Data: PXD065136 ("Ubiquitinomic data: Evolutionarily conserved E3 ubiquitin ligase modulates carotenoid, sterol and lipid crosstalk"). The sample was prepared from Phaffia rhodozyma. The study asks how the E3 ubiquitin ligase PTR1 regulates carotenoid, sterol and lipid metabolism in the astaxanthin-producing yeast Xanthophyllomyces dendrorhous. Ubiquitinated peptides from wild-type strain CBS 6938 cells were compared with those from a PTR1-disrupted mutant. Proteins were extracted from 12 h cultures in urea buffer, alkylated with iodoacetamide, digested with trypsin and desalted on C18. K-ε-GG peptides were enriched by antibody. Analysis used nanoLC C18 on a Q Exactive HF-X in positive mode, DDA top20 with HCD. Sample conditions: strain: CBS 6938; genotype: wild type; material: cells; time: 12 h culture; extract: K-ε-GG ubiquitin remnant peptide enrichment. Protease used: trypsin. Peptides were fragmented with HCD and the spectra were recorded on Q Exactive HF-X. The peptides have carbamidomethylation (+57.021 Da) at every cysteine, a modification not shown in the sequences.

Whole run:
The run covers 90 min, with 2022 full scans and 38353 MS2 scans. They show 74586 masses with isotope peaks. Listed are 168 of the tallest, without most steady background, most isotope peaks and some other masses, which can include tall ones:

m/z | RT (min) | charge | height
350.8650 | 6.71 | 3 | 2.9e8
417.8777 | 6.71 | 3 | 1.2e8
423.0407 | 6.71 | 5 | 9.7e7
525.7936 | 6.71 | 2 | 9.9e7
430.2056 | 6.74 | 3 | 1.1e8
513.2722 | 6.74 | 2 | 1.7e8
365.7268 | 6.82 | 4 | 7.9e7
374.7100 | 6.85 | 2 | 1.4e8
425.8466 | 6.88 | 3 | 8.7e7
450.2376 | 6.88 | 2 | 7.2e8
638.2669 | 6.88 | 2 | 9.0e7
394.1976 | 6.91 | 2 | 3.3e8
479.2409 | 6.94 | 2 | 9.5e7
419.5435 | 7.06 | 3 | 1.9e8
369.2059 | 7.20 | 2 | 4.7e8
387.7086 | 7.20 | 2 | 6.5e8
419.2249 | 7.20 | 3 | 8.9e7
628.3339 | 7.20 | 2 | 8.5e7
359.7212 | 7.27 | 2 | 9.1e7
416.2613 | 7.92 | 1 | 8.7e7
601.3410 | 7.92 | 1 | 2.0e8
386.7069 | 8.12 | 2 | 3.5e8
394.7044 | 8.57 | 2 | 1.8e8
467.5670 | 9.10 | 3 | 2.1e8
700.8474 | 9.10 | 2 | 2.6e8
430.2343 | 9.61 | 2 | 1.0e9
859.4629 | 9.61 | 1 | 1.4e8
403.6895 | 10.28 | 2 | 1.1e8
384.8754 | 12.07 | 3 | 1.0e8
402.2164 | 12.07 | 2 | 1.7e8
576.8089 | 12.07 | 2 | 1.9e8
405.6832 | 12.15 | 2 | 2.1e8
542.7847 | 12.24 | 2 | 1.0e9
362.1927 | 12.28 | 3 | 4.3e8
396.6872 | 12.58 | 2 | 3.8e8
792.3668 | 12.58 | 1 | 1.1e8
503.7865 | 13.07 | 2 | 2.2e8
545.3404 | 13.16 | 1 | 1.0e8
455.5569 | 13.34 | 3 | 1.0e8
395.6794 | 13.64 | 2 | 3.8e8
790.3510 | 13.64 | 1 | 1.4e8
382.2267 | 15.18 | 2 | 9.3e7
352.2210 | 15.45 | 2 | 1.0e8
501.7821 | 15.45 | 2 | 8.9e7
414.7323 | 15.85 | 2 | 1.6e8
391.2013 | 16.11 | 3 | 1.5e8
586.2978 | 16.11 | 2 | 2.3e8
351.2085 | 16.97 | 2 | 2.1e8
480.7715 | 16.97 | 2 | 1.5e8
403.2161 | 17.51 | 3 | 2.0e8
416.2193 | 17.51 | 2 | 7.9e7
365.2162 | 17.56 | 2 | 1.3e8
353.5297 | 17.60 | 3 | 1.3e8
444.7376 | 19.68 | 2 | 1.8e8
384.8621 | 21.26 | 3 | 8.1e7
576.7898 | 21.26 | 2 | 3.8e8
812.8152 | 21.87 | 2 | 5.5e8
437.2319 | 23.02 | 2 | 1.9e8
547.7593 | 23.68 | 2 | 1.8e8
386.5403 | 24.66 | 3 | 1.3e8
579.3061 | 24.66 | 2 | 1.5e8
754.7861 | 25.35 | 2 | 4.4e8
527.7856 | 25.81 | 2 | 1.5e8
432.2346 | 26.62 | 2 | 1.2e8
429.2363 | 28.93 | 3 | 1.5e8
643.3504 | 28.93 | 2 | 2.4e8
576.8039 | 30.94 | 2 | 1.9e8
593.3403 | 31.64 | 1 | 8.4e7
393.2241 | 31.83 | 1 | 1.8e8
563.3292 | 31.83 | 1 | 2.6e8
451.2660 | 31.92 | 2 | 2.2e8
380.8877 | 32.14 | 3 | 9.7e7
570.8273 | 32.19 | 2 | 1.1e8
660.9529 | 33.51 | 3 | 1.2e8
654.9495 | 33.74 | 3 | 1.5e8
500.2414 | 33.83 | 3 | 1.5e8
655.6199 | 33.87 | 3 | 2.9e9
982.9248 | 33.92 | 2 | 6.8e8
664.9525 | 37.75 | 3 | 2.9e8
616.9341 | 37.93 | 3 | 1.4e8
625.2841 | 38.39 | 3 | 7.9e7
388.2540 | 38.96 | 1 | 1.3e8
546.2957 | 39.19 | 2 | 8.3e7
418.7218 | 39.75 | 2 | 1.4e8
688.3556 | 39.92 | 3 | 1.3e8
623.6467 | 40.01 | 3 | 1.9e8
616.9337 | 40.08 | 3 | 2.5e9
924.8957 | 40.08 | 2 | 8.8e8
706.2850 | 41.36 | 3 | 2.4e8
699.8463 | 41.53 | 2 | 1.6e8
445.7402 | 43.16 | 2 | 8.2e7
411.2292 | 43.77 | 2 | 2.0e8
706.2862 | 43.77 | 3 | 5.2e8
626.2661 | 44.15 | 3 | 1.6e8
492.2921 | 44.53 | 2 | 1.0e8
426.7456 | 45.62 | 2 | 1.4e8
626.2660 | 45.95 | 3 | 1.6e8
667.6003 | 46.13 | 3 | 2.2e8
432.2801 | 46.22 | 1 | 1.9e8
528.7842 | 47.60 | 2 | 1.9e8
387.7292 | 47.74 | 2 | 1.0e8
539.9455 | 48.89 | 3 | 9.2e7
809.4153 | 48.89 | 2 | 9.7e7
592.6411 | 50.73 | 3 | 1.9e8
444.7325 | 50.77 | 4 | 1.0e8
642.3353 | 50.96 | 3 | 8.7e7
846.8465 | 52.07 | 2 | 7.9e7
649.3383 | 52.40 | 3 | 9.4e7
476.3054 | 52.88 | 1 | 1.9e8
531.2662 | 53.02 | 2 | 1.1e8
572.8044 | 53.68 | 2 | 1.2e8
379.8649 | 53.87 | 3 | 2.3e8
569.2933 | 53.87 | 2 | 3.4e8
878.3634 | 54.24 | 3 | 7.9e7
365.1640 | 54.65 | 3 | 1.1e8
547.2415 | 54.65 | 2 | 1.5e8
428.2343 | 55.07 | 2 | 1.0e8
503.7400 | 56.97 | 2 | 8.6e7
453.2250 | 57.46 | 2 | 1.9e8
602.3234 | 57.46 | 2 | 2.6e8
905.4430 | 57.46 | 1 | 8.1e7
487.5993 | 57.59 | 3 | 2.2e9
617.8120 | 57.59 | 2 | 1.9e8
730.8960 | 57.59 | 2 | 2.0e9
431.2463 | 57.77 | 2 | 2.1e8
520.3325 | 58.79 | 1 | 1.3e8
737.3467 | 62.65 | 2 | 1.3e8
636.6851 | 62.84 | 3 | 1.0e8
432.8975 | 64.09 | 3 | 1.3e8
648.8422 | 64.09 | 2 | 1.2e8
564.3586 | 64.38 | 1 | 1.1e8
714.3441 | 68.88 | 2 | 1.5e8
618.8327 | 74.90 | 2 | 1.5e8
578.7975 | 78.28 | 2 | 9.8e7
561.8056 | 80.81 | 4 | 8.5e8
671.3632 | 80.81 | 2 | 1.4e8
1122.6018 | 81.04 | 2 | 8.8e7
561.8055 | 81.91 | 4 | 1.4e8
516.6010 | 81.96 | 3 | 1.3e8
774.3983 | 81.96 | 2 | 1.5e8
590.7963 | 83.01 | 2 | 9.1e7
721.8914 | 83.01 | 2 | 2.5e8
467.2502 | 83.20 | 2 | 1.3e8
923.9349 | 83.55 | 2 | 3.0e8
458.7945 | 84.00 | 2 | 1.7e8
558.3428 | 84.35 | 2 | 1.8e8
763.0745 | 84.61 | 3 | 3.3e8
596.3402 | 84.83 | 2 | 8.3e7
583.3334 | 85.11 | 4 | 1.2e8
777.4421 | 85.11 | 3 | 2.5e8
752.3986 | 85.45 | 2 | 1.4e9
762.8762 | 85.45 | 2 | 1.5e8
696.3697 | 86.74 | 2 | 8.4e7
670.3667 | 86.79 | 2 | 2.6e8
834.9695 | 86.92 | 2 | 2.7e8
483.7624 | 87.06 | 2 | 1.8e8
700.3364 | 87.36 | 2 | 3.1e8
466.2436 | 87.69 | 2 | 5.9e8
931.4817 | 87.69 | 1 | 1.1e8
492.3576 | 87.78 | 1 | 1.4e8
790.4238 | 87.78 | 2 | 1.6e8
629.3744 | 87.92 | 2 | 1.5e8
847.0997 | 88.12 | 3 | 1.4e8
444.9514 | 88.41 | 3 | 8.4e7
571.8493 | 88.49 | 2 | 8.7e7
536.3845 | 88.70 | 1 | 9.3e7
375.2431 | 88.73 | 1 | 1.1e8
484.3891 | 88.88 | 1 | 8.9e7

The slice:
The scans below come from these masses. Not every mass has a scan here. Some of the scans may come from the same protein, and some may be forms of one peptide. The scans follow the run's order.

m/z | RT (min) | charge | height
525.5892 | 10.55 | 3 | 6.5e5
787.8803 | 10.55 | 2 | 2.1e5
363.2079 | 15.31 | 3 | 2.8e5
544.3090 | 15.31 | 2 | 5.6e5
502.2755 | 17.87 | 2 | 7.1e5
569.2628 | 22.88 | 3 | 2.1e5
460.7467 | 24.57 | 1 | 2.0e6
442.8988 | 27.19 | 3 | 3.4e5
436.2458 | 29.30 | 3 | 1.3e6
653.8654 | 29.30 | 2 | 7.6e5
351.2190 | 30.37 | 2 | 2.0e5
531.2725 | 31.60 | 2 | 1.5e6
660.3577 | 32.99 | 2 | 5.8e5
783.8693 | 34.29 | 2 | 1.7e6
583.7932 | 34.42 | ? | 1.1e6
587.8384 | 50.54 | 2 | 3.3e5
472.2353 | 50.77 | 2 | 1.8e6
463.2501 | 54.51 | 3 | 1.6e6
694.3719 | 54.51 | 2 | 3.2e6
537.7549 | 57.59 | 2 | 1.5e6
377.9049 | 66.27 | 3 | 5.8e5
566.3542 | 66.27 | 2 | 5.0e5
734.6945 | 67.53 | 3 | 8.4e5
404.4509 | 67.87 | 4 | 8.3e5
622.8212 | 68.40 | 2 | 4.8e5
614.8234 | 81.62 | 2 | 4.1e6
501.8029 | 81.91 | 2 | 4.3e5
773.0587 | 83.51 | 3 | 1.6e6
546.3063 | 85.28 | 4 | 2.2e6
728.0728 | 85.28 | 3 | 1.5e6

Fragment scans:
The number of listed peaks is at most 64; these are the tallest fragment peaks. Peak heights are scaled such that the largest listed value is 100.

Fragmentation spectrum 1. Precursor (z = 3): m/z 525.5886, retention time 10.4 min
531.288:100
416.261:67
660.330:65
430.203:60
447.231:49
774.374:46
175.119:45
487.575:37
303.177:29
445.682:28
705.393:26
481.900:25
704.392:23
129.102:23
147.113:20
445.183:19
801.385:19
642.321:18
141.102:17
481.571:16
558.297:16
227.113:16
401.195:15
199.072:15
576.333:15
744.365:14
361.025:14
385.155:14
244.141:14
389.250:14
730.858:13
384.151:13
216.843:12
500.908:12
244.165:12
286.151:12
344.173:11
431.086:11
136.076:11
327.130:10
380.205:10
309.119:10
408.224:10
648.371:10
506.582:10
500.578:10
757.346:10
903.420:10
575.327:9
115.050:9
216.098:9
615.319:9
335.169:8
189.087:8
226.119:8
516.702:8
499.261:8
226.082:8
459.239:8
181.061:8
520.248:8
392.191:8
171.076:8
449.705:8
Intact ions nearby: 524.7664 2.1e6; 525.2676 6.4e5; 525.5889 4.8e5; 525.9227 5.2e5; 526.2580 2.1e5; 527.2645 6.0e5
Suggested sequence: SRADK(gg)ENEDLQR [secure]
From: Vacuolar protein sorting-associated protein 27 (A0A0F7SQR6, Phaffia rhodozyma)
Annotated peaks: 175.119 (y1+); 303.177 (y2+); 416.261 (y3+); 531.288 (y4+); 660.330 (y5+); 774.374 (y6+); 903.420 (y7+); 744.365 (y11++); 244.141 (b2+); 430.203 (b4+); 801.385 (b6+); 401.195 (b6++); 286.151 (y2-NH3+); 642.321 (y5-H2O+); 757.346 (y6-NH3+); 227.113 (b2-NH3+); 392.191 (b6-H2O++); 449.705 (b7-NH3++)

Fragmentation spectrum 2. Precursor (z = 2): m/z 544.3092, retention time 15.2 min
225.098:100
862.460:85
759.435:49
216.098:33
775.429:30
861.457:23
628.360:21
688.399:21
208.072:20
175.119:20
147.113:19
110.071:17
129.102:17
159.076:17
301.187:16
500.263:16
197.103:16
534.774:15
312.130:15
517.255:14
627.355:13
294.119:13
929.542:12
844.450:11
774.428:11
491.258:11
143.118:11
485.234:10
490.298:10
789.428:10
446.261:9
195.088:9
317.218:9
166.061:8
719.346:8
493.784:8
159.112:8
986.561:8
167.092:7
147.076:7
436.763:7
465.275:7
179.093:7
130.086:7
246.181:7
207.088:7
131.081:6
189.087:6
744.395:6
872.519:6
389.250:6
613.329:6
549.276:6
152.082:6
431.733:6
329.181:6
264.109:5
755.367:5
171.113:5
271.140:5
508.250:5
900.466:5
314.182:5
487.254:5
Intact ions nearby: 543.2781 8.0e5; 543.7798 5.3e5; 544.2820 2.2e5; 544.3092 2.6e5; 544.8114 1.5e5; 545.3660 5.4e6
Suggested sequence: TGGLAK(gg)EAVK [secure]
From: Vacuolar protein sorting-associated protein 27 (A0A0F7SQR6, Phaffia rhodozyma)
Annotated peaks: 147.113 (y1+); 246.181 (y2+); 317.218 (y3+); 446.261 (y4+); 688.399 (y5+); 759.435 (y6+); 872.519 (y7+); 436.763 (y7++); 929.542 (y8+); 465.275 (y8++); 986.561 (y9+); 493.784 (y9++); 159.076 (b2+); 216.098 (b3+); 329.181 (b4+); 129.102 (y1-H2O+); 130.086 (y1-NH3+); 131.081 (a2+); 301.187 (a4+)

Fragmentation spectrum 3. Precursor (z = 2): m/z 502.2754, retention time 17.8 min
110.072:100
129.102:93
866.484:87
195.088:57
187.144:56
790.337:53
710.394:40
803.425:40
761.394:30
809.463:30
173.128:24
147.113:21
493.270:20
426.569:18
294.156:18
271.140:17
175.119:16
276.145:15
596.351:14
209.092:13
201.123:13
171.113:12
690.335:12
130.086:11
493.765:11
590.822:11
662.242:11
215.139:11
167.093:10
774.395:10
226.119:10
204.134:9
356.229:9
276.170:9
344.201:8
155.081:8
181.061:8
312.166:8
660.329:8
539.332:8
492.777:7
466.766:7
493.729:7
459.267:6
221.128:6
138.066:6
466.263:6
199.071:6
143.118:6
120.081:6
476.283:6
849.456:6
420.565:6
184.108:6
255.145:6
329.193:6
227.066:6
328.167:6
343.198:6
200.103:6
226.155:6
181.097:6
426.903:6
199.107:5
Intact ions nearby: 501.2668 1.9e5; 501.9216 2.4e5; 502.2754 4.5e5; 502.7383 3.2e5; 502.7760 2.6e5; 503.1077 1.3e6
Suggested sequence: HGVNGPIGPR [secure]
From: Vacuolar protein sorting-associated protein 27 (A0A0F7SQR6, Phaffia rhodozyma)
Annotated peaks: 175.119 (y1+); 329.193 (y3+); 539.332 (y5+); 596.351 (y6+); 710.394 (y7+); 809.463 (y8+); 866.484 (y9+); 195.088 (b2+); 294.156 (b3+); 255.145 (y2-NH3+); 312.166 (y3-NH3+); 849.456 (y9-NH3+); 276.145 (b3-H2O+); 167.093 (a2+); 493.270 (precursor-H2O++); 493.765 (precursor-NH3++); 143.118 (internal-IG-CO); 155.081 (internal-GP); 171.113 (internal-IG); 271.140 (internal-GVN); 110.072 (imm H)

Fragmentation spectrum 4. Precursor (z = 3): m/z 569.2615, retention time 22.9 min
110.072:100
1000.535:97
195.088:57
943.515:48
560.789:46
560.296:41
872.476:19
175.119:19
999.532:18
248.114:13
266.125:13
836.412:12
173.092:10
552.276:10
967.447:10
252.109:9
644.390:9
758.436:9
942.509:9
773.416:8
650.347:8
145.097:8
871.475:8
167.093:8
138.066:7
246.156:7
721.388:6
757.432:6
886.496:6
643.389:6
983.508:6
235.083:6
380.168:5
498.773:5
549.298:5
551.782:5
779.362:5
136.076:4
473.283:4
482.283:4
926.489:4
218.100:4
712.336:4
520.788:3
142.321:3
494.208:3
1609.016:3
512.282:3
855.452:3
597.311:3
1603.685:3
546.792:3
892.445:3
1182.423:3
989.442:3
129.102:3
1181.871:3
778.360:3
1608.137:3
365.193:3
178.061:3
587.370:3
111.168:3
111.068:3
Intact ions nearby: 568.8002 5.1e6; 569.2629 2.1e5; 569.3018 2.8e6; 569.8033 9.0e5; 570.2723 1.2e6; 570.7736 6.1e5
Suggested sequence: K(gg)MGTGQGGYDDGHLR [favoured]
From: TRAPP 20 K subunit (A0A0F7SFT2, Phaffia rhodozyma), if the peptide is right
Annotated peaks: 175.119 (y1+); 482.283 (y4+); 597.311 (y5+); 712.336 (y6+); 989.442 (y9+); 110.072 (imm H); 136.076 (imm Y)
Probably co-isolated: HGANNGLNLAR (2+, m/z 568.80): 195.088 (b2+); 246.156 (y2+); 266.125 (b3+); 380.168 (b4+); 473.283 (y4+); 494.208 (b5+); 643.389 (y6+); 757.432 (y7+); 778.360 (b8+); 871.475 (y8+); 942.509 (y9+); 999.532 (y10+)

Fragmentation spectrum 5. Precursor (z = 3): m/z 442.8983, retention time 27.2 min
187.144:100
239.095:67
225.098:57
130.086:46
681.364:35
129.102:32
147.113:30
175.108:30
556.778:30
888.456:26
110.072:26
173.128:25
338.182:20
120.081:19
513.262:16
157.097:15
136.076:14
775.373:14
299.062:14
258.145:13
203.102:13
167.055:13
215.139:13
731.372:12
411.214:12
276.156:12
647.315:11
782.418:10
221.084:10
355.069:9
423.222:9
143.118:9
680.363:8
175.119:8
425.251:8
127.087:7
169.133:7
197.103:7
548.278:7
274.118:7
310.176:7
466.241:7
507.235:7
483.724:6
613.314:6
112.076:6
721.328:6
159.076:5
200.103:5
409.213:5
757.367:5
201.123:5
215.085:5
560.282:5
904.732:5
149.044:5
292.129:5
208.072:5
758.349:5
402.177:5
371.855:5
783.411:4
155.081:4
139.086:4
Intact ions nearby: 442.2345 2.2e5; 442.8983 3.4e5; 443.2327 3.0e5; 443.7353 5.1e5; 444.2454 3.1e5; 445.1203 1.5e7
Suggested sequence: TLSHIQSHFEK [secure]
From: Extracellular matrix glycoprotein Laminin subunits alpha and gamma (A0A0F7SV74, Phaffia rhodozyma)
Annotated peaks: 147.113 (y1+); 276.156 (y2+); 423.222 (y3+); 560.282 (y4+); 647.315 (y5+); 775.373 (y6+); 888.456 (y7+); 513.262 (y8++); 556.778 (y9++); 613.314 (y10++); 409.213 (y10+++); 215.139 (b2+); 129.102 (y1-H2O+); 130.086 (y1-NH3+); 258.145 (y2-H2O+); 757.367 (y6-H2O+); 758.349 (y6-NH3+); 187.144 (a2+); 173.128 (internal-LS-CO); 197.103 (internal-SH-CO); 201.123 (internal-LS); 225.098 (internal-SH); 338.182 (internal-LSH); 466.241 (internal-SHIQ); 110.072 (imm H); 120.081 (imm F)

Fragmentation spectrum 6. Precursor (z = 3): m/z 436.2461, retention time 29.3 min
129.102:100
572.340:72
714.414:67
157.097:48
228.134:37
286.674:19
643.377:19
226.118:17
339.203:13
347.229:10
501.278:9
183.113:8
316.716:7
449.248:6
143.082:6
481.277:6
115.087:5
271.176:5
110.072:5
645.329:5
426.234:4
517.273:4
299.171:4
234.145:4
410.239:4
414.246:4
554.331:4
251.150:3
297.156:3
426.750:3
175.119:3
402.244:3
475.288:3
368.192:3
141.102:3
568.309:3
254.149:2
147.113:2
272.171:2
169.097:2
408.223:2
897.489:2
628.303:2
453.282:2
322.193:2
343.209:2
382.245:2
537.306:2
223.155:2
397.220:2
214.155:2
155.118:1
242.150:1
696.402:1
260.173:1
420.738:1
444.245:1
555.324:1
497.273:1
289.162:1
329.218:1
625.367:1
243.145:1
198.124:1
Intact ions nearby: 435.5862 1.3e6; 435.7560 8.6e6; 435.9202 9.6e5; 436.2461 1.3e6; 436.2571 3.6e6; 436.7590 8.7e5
Suggested sequence: APQIPGK(gg)SAAPR [probable]
From: Vacuolar protein sorting-associated protein 27 (A0A0F7SQR6, Phaffia rhodozyma)
Annotated peaks: 175.119 (y1+); 272.171 (y2+); 343.209 (y3+); 414.246 (y4+); 501.278 (y5+); 897.489 (y8+); 449.248 (y8++); 169.097 (b2+); 297.156 (b3+); 410.239 (b4+); 397.220 (y4-NH3+); 497.273 (y9-NH3++); 141.102 (a2+); 382.245 (a4+)

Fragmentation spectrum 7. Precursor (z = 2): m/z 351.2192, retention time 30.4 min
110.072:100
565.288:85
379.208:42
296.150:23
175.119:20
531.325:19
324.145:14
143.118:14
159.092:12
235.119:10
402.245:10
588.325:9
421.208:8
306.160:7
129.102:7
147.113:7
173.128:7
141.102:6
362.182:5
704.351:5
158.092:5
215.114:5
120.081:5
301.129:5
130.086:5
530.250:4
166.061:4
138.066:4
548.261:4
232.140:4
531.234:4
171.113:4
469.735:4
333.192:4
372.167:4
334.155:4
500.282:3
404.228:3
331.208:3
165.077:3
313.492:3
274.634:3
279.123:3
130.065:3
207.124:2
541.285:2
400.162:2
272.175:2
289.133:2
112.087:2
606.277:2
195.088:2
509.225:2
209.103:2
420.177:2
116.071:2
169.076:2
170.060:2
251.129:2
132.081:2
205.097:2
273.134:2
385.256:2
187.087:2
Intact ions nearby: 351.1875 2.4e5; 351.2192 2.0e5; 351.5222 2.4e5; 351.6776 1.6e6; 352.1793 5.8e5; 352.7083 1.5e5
Suggested sequence: unknown

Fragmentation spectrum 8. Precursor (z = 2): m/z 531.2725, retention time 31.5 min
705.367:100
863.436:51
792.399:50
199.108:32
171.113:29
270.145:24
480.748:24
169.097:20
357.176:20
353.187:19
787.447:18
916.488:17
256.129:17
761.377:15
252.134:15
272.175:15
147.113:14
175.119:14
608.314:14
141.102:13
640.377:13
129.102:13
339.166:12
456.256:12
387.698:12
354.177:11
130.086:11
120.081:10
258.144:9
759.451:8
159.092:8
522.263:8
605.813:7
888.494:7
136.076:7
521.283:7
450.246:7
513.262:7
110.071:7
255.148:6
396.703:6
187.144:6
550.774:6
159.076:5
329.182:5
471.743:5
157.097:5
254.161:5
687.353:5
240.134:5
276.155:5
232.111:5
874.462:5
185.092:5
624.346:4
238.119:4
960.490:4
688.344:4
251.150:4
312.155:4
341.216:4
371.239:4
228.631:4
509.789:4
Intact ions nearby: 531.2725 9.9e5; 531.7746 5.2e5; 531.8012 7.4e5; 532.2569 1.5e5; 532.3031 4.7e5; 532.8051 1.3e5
Suggested sequence: TPASPSAGFAR [secure]
From: U3 small nucleolar RNA-associated protein 22 (A0A0F7SLN9, Phaffia rhodozyma)
Annotated peaks: 175.119 (y1+); 450.246 (y4+); 521.283 (y5+); 608.314 (y6+); 705.367 (y7+); 353.187 (y7++); 792.399 (y8+); 396.703 (y8++); 863.436 (y9+); 960.490 (y10+); 480.748 (y10++); 199.108 (b2+); 270.145 (b3+); 357.176 (b4+); 687.353 (y7-H2O+); 688.344 (y7-NH3+); 387.698 (y8-H2O++); 471.743 (y10-H2O++); 252.134 (b3-H2O+); 339.166 (b4-H2O+); 171.113 (a2+); 329.182 (a4+); 522.263 (precursor-H2O++); 141.102 (internal-PA-CO); 157.097 (internal-SP-CO); 159.076 (internal-AS); 169.097 (internal-PA); 185.092 (internal-SP); 238.119 (internal-PAS-H2O); 256.129 (internal-PAS); 120.081 (imm F)

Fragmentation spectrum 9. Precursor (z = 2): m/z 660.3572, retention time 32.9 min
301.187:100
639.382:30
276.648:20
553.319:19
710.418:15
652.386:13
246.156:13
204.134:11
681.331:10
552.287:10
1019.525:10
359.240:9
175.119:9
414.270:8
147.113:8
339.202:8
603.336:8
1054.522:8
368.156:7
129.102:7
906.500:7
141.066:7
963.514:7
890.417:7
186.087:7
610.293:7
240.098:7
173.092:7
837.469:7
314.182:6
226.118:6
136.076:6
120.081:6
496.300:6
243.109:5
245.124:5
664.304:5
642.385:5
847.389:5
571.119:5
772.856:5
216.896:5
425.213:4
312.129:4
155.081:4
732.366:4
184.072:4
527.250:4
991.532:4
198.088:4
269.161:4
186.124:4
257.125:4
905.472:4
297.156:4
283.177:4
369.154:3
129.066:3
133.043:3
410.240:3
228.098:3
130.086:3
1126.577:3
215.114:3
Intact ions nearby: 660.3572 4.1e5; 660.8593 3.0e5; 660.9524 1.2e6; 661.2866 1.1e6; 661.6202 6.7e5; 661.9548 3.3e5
Suggested sequence: (pyro)-QQQK(gg)APQIPGK [secure]
From: Vacuolar protein sorting-associated protein 27 (A0A0F7SQR6, Phaffia rhodozyma)
Annotated peaks: 147.113 (y1+); 204.134 (y2+); 301.187 (y3+); 414.270 (y4+); 639.382 (y6+); 710.418 (y7+); 240.098 (b2+); 368.156 (b3+); 610.293 (b4+); 681.331 (b5+); 1019.525 (b8+); 129.102 (y1-H2O+); 130.086 (y1-NH3+); 186.124 (y2-H2O+); 283.177 (y3-H2O+); 664.304 (b5-NH3+); 991.532 (a8+); 155.081 (internal-PG); 226.118 (internal-PQ); 257.125 (internal-QQ); 297.156 (internal-APQ); 314.182 (internal-K(gg)A); 339.202 (internal-PQI); 410.240 (internal-APQI)

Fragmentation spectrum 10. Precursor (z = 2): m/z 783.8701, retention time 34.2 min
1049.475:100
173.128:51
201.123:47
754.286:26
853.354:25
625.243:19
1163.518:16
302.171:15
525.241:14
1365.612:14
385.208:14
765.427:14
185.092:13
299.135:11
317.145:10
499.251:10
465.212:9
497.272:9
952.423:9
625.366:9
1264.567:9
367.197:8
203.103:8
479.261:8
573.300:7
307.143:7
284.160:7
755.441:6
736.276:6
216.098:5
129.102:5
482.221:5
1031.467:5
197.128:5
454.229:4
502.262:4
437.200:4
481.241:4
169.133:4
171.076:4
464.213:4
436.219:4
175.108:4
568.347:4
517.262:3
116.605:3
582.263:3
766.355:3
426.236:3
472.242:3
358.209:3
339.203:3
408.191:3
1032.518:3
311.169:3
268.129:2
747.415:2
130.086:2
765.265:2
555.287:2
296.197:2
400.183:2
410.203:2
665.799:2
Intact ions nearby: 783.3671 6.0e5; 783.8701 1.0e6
Suggested sequence: TVTTNPVVECGTCK isolated at M+1 [secure]
From: DnaJ homolog 1, mitochondrial (A0A0F7SJQ0, Phaffia rhodozyma)
Annotated peaks: 307.143 (y2+); 408.191 (y3+); 465.212 (y4+); 625.243 (y5+); 754.286 (y6+); 853.354 (y7+); 952.423 (y8+); 1049.475 (y9+); 525.241 (y9++); 1163.518 (y10+); 582.263 (y10++); 1264.567 (y11+); 1365.612 (y12+); 201.123 (b2+); 302.171 (b3+); 517.262 (b5+); 129.102 (y1-H2O+); 130.086 (y1-NH3+); 736.276 (y6-H2O+); 1031.467 (y9-H2O+); 284.160 (b3-H2O+); 385.208 (b4-H2O+); 499.251 (b5-H2O+); 173.128 (a2+); 169.133 (internal-PV-CO); 175.108 (internal-TT-CO); 185.092 (internal-TT-H2O); 197.128 (internal-PV); 203.103 (internal-TT); 216.098 (internal-TN); 296.197 (internal-PVV); 299.135 (internal-TTN-H2O); 311.169 (internal-NPV); 317.145 (internal-TTN)

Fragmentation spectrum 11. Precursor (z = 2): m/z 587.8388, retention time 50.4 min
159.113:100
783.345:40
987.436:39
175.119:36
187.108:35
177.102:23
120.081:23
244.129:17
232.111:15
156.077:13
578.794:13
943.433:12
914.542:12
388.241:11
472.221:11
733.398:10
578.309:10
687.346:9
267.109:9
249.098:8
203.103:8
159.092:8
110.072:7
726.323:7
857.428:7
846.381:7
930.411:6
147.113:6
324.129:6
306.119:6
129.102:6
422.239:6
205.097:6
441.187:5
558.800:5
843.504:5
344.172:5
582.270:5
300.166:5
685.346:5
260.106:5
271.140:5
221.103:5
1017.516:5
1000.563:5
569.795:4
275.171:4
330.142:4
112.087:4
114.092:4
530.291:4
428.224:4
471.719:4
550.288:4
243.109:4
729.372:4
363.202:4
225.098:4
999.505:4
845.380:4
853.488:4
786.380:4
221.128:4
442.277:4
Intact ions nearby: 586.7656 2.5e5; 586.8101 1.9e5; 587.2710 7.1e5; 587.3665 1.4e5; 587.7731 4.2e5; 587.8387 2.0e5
Suggested sequence: VSVRPSNIFR [outside chance]
From: DnaJ homolog 1, mitochondrial (A0A0F7SJQ0, Phaffia rhodozyma), if the peptide is right
Annotated peaks: 175.119 (y1+); 733.398 (y6+); 187.108 (b2+); 442.277 (b4+); 853.488 (b8+); 1000.563 (b9+); 159.113 (a2+); 112.087 (imm R-NH3); 120.081 (imm F)

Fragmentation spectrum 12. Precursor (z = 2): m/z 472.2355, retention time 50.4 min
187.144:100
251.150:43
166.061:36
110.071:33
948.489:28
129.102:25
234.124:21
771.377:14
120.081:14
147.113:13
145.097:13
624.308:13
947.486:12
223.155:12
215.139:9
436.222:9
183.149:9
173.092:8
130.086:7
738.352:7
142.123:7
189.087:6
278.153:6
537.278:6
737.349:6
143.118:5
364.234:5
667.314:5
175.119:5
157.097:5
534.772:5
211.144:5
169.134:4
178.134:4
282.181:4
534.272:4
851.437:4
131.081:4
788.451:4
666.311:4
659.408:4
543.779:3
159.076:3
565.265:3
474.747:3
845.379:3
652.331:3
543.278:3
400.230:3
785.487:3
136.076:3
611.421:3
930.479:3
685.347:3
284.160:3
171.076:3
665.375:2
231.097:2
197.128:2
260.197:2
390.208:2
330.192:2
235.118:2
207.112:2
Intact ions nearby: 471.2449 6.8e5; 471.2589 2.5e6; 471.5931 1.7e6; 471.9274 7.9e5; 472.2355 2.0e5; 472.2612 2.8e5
Suggested sequence: TAFSFTNR [probable]
From: Vacuolar protein sorting-associated protein 27 (A0A0F7SQR6, Phaffia rhodozyma)
Annotated peaks: 175.119 (y1+); 390.208 (y3+); 537.278 (y4+); 624.308 (y5+); 771.377 (y6+); 173.092 (b2+); 145.097 (a2+); 120.081 (imm F)

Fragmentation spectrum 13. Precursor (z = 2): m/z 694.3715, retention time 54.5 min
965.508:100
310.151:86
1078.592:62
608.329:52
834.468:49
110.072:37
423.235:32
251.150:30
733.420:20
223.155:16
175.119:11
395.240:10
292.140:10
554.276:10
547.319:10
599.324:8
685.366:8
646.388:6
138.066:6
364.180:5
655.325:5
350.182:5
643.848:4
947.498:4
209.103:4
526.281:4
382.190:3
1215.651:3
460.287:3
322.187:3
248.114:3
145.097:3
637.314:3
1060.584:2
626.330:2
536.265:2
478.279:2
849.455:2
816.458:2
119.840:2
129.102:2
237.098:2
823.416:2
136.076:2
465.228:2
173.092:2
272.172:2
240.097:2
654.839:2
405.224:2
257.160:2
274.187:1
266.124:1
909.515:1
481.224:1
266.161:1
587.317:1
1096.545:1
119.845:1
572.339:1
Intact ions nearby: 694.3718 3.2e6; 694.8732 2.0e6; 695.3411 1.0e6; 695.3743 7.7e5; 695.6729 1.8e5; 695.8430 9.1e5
Suggested sequence: TAHLMTSVSSVVR [secure]
From: U3 small nucleolar RNA-associated protein 22 (A0A0F7SLN9, Phaffia rhodozyma)
Annotated peaks: 175.119 (y1+); 274.187 (y2+); 460.287 (y4+); 547.319 (y5+); 646.388 (y6+); 733.420 (y7+); 834.468 (y8+); 965.508 (y9+); 1078.592 (y10+); 1215.651 (y11+); 608.329 (y11++); 643.848 (y12++); 173.092 (b2+); 310.151 (b3+); 423.235 (b4+); 554.276 (b5+); 655.325 (b6+); 257.160 (y2-NH3+); 816.458 (y8-H2O+); 947.498 (y9-H2O+); 1060.584 (y10-H2O+); 599.324 (y11-H2O++); 292.140 (b3-H2O+); 405.224 (b4-H2O+); 536.265 (b5-H2O+); 637.314 (b6-H2O+); 823.416 (b8-H2O+); 1096.545 (b11-H2O+); 145.097 (a2+); 395.240 (a4+); 526.281 (a5+); 685.366 (precursor-H2O++); 209.103 (internal-AH); 223.155 (internal-HL-CO); 251.150 (internal-HL); 322.187 (internal-AHL); 382.190 (internal-HLM); 110.072 (imm H)

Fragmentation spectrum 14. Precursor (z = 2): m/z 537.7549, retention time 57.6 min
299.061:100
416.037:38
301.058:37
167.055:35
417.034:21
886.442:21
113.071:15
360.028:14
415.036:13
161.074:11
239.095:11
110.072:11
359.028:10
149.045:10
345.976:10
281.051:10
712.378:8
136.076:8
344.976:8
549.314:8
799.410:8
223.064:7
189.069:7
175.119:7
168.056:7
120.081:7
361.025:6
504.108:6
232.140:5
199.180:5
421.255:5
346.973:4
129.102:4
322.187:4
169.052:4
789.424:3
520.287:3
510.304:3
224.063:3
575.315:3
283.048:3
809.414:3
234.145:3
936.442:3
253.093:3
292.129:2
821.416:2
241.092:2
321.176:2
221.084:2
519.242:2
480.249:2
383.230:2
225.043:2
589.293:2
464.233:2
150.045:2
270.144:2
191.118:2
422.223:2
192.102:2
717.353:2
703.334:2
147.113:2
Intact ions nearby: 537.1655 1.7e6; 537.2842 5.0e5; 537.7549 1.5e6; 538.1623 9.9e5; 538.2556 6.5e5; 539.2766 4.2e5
Suggested sequence: GMSSYQVFR [secure]
From: U3 small nucleolar RNA-associated protein 22 (A0A0F7SLN9, Phaffia rhodozyma)
Annotated peaks: 175.119 (y1+); 322.187 (y2+); 421.255 (y3+); 549.314 (y4+); 712.378 (y5+); 799.410 (y6+); 886.442 (y7+); 189.069 (b2+); 161.074 (a2+); 120.081 (imm F); 136.076 (imm Y)

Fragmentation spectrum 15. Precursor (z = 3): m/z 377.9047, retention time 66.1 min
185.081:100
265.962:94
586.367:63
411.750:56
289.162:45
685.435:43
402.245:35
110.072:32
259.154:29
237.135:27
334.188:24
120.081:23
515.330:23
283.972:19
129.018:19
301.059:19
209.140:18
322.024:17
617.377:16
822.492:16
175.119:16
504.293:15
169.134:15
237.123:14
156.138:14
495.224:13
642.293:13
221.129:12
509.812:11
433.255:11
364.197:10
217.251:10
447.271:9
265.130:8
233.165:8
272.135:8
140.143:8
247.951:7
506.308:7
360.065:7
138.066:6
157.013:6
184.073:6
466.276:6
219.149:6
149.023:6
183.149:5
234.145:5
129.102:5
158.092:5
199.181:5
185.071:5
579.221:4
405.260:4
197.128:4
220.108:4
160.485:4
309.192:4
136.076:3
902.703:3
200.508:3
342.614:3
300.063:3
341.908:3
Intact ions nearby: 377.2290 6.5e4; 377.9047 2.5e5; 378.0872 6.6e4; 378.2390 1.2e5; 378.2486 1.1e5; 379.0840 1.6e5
Suggested sequence: IPVHVALLGGR [secure]
From: DnaJ homolog 1, mitochondrial (A0A0F7SJQ0, Phaffia rhodozyma)
Annotated peaks: 175.119 (y1+); 289.162 (y3+); 402.245 (y4+); 515.330 (y5+); 586.367 (y6+); 685.435 (y7+); 822.492 (y8+); 411.750 (y8++); 509.812 (y10++); 447.271 (b4+); 617.377 (b6+); 309.192 (b6++); 158.092 (y1-NH3+); 272.135 (y3-NH3+); 183.149 (a2+); 334.188 (internal-PVH); 433.255 (internal-PVHV); 504.293 (internal-PVHVA); 110.072 (imm H)

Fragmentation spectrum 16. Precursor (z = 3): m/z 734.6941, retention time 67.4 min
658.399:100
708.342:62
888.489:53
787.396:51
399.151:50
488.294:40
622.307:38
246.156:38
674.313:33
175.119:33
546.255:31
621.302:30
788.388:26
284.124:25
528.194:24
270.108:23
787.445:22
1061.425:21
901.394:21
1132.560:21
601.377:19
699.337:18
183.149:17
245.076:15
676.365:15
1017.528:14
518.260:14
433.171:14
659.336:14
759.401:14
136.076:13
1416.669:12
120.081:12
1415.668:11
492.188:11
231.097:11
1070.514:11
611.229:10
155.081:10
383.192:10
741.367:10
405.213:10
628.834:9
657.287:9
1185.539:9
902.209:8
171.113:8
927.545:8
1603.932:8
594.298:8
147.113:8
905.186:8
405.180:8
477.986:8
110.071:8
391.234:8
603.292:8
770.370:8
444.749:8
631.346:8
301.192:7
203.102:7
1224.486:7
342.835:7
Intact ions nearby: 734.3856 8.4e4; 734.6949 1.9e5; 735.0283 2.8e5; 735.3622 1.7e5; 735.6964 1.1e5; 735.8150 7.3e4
Suggested sequence: LPGDYLQPGEDETEGLK(gg)AR [secure]
From: Cleavage and polyadenylation specificity factor subunit 5 (A0A0F7SNP0, Phaffia rhodozyma)
Annotated peaks: 175.119 (y1+); 246.156 (y2+); 488.294 (y3+); 601.377 (y4+); 301.192 (y4++); 658.399 (y5+); 787.445 (y6+); 888.489 (y7+); 444.749 (y7++); 1017.528 (y8+); 1132.560 (y9+); 1415.668 (y12+); 708.342 (y12++); 383.192 (b4+); 546.255 (b5+); 659.336 (b6+); 787.396 (b7+); 1070.514 (b10+); 1185.539 (b11+); 699.337 (y12-H2O++); 770.370 (b7-NH3+); 183.149 (a2+); 518.260 (a5+); 631.346 (a6+); 759.401 (a7+); 155.081 (internal-PG); 171.113 (internal-GL); 203.102 (internal-ET-CO); 231.097 (internal-ET); 245.076 (internal-ED); 270.108 (internal-PGD); 284.124 (internal-PGE); 399.151 (internal-PGED); 405.213 (internal-YLQ); 433.171 (internal-PGDY); 528.194 (internal-PGEDE); 674.313 (internal-PGDYLQ); 136.076 (imm Y); 1416.669 (y12+ iso1)

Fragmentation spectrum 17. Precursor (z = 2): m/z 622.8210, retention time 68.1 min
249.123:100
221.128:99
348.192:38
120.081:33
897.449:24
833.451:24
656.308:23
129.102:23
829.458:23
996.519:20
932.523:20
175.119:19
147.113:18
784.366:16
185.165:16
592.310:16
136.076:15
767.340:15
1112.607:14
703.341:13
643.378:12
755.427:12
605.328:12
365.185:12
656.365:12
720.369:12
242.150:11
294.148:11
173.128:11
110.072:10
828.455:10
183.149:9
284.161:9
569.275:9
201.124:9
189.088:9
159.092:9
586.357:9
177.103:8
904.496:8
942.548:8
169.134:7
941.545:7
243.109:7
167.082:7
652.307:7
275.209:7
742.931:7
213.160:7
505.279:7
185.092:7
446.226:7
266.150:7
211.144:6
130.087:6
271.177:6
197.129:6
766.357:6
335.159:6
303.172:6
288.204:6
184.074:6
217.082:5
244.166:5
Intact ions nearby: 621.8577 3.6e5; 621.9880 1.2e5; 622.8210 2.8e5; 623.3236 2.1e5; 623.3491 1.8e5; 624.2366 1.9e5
Suggested sequence: TFVIQSGFAM(ox)K [secure]
From: DnaJ homolog 1, mitochondrial (A0A0F7SJQ0, Phaffia rhodozyma)
Annotated peaks: 147.113 (y1+); 294.148 (y2+); 365.185 (y3+); 569.275 (y5+); 656.308 (y6+); 784.366 (y7+); 897.449 (y8+); 996.519 (y9+); 249.123 (b2+); 348.192 (b3+); 129.102 (y1-H2O+); 130.087 (y1-NH3+); 505.279 (y5-CH4SO+); 592.310 (y6-CH4SO+); 720.369 (y7-CH4SO+); 766.357 (y7-H2O+); 767.340 (y7-NH3+); 833.451 (y8-CH4SO+); 932.523 (y9-CH4SO+); 221.128 (a2+); 185.165 (internal-VI-CO); 213.160 (internal-VI); 242.150 (internal-IQ); 120.081 (imm F)

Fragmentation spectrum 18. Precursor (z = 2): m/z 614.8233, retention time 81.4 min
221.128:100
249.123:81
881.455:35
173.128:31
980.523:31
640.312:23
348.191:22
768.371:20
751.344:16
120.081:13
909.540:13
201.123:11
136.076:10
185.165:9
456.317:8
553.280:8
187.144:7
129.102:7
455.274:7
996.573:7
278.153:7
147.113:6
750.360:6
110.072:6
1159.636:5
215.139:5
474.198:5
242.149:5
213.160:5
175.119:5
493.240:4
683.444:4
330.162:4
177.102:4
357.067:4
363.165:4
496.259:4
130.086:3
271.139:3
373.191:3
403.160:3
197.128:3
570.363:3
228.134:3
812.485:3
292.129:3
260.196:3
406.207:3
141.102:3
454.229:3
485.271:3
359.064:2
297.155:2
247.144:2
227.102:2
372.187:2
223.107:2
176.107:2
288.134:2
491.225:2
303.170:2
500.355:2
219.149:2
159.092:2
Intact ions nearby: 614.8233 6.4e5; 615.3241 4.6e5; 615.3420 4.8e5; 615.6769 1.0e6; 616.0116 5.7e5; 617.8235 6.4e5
Relative to scan 17, the neutral mass is about 16.00 Da lighter. Recurring here: scan 17's b2+, b3+ and y1+. Shifted by that mass: scan 17's y2+ to 278.153, y5+ to 553.280, y6+ to 640.312, y7+ to 768.371, y8+ to 881.455.
Suggested sequence: TFVIQSGFAMK [secure]
From: DnaJ homolog 1, mitochondrial (A0A0F7SJQ0, Phaffia rhodozyma)
Annotated peaks: 147.113 (y1+); 278.153 (y2+); 496.259 (y4+); 553.280 (y5+); 640.312 (y6+); 768.371 (y7+); 881.455 (y8+); 980.523 (y9+); 249.123 (b2+); 348.191 (b3+); 129.102 (y1-H2O+); 130.086 (y1-NH3+); 750.360 (y7-H2O+); 751.344 (y7-NH3+); 221.128 (a2+); 185.165 (internal-VI-CO); 213.160 (internal-VI); 219.149 (internal-FV-CO); 242.149 (internal-IQ); 247.144 (internal-FV); 292.129 (internal-SGF); 363.165 (internal-SGFA); 120.081 (imm F)

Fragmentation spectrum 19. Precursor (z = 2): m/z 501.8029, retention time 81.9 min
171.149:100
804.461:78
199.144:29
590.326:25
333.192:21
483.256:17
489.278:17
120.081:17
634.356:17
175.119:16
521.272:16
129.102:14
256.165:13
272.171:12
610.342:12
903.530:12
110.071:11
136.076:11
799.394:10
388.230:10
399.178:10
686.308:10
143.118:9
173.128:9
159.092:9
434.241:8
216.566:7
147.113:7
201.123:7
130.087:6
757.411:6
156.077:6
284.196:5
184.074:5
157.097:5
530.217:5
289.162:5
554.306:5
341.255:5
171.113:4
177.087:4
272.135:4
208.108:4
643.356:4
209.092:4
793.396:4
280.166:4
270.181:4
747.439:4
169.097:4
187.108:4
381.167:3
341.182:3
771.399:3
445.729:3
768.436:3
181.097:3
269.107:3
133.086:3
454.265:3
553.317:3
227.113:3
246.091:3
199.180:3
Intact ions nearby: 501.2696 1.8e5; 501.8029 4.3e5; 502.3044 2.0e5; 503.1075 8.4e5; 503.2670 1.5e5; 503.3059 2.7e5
Suggested sequence: VVGLLSTWK [secure]
From: U3 small nucleolar RNA-associated protein 22 (A0A0F7SLN9, Phaffia rhodozyma)
Annotated peaks: 147.113 (y1+); 333.192 (y2+); 434.241 (y3+); 521.272 (y4+); 634.356 (y5+); 747.439 (y6+); 804.461 (y7+); 903.530 (y8+); 199.144 (b2+); 256.165 (b3+); 129.102 (y1-H2O+); 130.087 (y1-NH3+); 171.149 (a2+); 143.118 (internal-GL-CO); 157.097 (internal-VG); 171.113 (internal-GL); 173.128 (internal-LS-CO); 201.123 (internal-LS); 270.181 (internal-VGL); 284.196 (internal-GLL); 159.092 (imm W)

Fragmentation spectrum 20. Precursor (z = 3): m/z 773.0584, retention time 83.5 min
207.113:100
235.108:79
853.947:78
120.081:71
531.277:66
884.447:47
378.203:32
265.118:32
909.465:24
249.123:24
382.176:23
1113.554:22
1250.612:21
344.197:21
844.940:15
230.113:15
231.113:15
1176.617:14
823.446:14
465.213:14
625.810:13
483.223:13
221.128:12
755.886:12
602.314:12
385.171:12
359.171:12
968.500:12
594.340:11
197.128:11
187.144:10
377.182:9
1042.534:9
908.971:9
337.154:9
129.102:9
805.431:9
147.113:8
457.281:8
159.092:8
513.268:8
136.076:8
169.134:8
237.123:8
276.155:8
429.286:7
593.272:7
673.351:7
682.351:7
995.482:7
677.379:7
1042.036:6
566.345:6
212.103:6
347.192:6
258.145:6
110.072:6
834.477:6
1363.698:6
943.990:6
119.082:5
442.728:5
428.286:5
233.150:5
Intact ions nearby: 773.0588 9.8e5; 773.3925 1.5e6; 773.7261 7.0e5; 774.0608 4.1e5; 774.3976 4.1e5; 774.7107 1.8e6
Suggested sequence: SFFTQPVFLHTQPNAAPSAEK [secure]
From: U3 small nucleolar RNA-associated protein 22 (A0A0F7SLN9, Phaffia rhodozyma)
Annotated peaks: 147.113 (y1+); 276.155 (y2+); 347.192 (y3+); 531.277 (y5+); 602.314 (y6+); 673.351 (y7+); 884.447 (y9+); 442.728 (y9++); 1113.554 (y11+); 1250.612 (y12+); 625.810 (y12++); 1363.698 (y13+); 682.351 (y13++); 755.886 (y14++); 853.947 (y16++); 968.500 (y18++); 1042.036 (y19++); 235.108 (b2+); 382.176 (b3+); 483.223 (b4+); 129.102 (y1-H2O+); 258.145 (y2-H2O+); 513.268 (y5-H2O+); 995.482 (y10-NH3+); 844.940 (y16-H2O++); 908.971 (y17-H2O++); 909.465 (y17-NH3++); 465.213 (b4-H2O+); 593.272 (b5-H2O+); 207.113 (a2+); 169.134 (internal-PV-CO); 197.128 (internal-PV); 212.103 (internal-PN); 221.128 (internal-FT-CO); 230.113 (internal-TQ); 231.113 (internal-FT-H2O); 249.123 (internal-FT); 344.197 (internal-PVF); 359.171 (internal-FTQ-H2O); 377.182 (internal-FTQ); 385.171 (internal-PSAE); 457.281 (internal-PVFL); 594.340 (internal-PVFLH); 110.072 (imm H); 120.081 (imm F); 1042.534 (y19++ iso1)

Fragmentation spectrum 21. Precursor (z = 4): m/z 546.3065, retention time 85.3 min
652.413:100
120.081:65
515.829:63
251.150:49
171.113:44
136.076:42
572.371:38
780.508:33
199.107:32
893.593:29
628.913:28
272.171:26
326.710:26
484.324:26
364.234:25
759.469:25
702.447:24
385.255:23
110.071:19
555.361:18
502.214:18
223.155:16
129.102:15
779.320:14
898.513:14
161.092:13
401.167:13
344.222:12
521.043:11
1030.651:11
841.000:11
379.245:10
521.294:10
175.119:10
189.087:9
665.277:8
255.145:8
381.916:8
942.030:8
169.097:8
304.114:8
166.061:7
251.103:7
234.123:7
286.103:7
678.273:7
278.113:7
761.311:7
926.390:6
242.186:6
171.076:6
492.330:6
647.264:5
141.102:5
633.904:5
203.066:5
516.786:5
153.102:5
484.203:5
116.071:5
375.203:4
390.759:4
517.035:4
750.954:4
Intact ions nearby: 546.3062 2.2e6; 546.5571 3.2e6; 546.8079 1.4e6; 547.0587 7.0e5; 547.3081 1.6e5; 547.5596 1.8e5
Suggested sequence: TPTSDYNFLIHLKPAVLPR [secure]
From: U3 small nucleolar RNA-associated protein 22 (A0A0F7SLN9, Phaffia rhodozyma)
Annotated peaks: 175.119 (y1+); 272.171 (y2+); 385.255 (y3+); 484.324 (y4+); 555.361 (y5+); 652.413 (y6+); 326.710 (y6++); 780.508 (y7+); 390.759 (y7++); 893.593 (y8+); 1030.651 (y9+); 515.829 (y9++); 344.222 (y9+++); 572.371 (y10++); 381.916 (y10+++); 628.913 (y11++); 702.447 (y12++); 759.469 (y13++); 841.000 (y14++); 898.513 (y15++); 942.030 (y16++); 521.043 (y18++++); 199.107 (b2+); 502.214 (b5+); 665.277 (b6+); 779.320 (b7+); 926.390 (b8+); 255.145 (y2-NH3+); 750.954 (y13-NH3++); 484.203 (b5-H2O+); 647.264 (b6-H2O+); 761.311 (b7-H2O+); 171.113 (a2+); 141.102 (internal-PA-CO); 161.092 (internal-TS-CO); 169.097 (internal-PA); 171.076 (internal-TS-H2O); 189.087 (internal-TS); 203.066 (internal-SD); 223.155 (internal-IH-CO); 242.186 (internal-LK); 251.150 (internal-IH); 278.113 (internal-YN); 286.103 (internal-TSD-H2O); 304.114 (internal-TSD); 364.234 (internal-LIH); 375.203 (internal-NFL); 379.245 (internal-HLK); 401.167 (internal-PTSD); 492.330 (internal-IHLK); 678.273 (internal-PTSDYN); 110.071 (imm H); 120.081 (imm F); 136.076 (imm Y); 521.294 (y18++++ iso1)

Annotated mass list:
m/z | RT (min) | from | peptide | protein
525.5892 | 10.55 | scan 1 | SRADK(gg)ENEDLQR | Vacuolar protein sorting-associated protein 27 (A0A0F7SQR6)
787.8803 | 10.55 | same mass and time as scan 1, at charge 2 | SRADK(gg)ENEDLQR | Vacuolar protein sorting-associated protein 27 (A0A0F7SQR6)
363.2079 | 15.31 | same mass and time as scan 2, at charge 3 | TGGLAK(gg)EAVK | Vacuolar protein sorting-associated protein 27 (A0A0F7SQR6)
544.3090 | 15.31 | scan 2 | TGGLAK(gg)EAVK | Vacuolar protein sorting-associated protein 27 (A0A0F7SQR6)
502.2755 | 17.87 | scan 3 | HGVNGPIGPR | Vacuolar protein sorting-associated protein 27 (A0A0F7SQR6)
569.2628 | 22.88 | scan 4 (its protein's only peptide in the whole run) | K(gg)MGTGQGGYDDGHLR (uncertain) | TRAPP 20 K subunit (A0A0F7SFT2), if the peptide is right (rests on one peptide)
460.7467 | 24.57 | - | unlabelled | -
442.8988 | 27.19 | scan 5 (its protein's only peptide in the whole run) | TLSHIQSHFEK | Extracellular matrix glycoprotein Laminin subunits alpha and gamma (A0A0F7SV74) (rests on one peptide)
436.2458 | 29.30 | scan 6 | APQIPGK(gg)SAAPR | Vacuolar protein sorting-associated protein 27 (A0A0F7SQR6)
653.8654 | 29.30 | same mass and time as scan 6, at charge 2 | APQIPGK(gg)SAAPR | Vacuolar protein sorting-associated protein 27 (A0A0F7SQR6)
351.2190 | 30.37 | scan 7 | unlabelled | -
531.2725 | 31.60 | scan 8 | TPASPSAGFAR | U3 small nucleolar RNA-associated protein 22 (A0A0F7SLN9)
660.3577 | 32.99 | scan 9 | (pyro)-QQQK(gg)APQIPGK | Vacuolar protein sorting-associated protein 27 (A0A0F7SQR6)
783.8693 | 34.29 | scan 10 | TVTTNPVVECGTCK isolated at M+1 | DnaJ homolog 1, mitochondrial (A0A0F7SJQ0)
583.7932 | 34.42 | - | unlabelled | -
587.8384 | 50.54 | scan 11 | VSVRPSNIFR (only a guess) | DnaJ homolog 1, mitochondrial (A0A0F7SJQ0), if the peptide is right
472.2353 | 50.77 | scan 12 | TAFSFTNR | Vacuolar protein sorting-associated protein 27 (A0A0F7SQR6)
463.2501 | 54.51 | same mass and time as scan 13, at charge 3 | TAHLMTSVSSVVR | U3 small nucleolar RNA-associated protein 22 (A0A0F7SLN9)
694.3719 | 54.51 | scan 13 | TAHLMTSVSSVVR | U3 small nucleolar RNA-associated protein 22 (A0A0F7SLN9)
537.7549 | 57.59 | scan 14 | GMSSYQVFR | U3 small nucleolar RNA-associated protein 22 (A0A0F7SLN9)
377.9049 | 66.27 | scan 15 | IPVHVALLGGR | DnaJ homolog 1, mitochondrial (A0A0F7SJQ0)
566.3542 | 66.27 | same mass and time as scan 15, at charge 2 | IPVHVALLGGR | DnaJ homolog 1, mitochondrial (A0A0F7SJQ0)
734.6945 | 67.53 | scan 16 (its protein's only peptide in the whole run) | LPGDYLQPGEDETEGLK(gg)AR | Cleavage and polyadenylation specificity factor subunit 5 (A0A0F7SNP0) (rests on one peptide)
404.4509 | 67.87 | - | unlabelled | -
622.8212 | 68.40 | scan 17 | TFVIQSGFAM(ox)K | DnaJ homolog 1, mitochondrial (A0A0F7SJQ0)
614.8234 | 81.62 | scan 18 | TFVIQSGFAMK | DnaJ homolog 1, mitochondrial (A0A0F7SJQ0)
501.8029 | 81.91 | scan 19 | VVGLLSTWK | U3 small nucleolar RNA-associated protein 22 (A0A0F7SLN9)
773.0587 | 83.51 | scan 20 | SFFTQPVFLHTQPNAAPSAEK | U3 small nucleolar RNA-associated protein 22 (A0A0F7SLN9)
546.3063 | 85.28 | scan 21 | TPTSDYNFLIHLKPAVLPR | U3 small nucleolar RNA-associated protein 22 (A0A0F7SLN9)
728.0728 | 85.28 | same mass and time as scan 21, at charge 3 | TPTSDYNFLIHLKPAVLPR | U3 small nucleolar RNA-associated protein 22 (A0A0F7SLN9)

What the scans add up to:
- Scans 1, 2, 3, 6, 9 and 12: 6 peptides of Vacuolar protein sorting-associated protein 27 (A0A0F7SQR6, Phaffia rhodozyma). These scans cover residues 179-186, 229-266 and 359-368 of its 755 residues.
- Scans 8, 13, 14, 19, 20 and 21: 6 peptides of U3 small nucleolar RNA-associated protein 22 (A0A0F7SLN9, Phaffia rhodozyma). These scans cover residues 446-454, 464-484, 589-601, 998-1017 and 1122-1140 of its 1270 residues.
- Scans 10, 15, 17 and 18: 3 peptides of DnaJ homolog 1, mitochondrial (A0A0F7SJQ0, Phaffia rhodozyma). These scans cover residues 233-246, 269-279 and 371-381 of its 522 residues. Scan 11 may belong here too.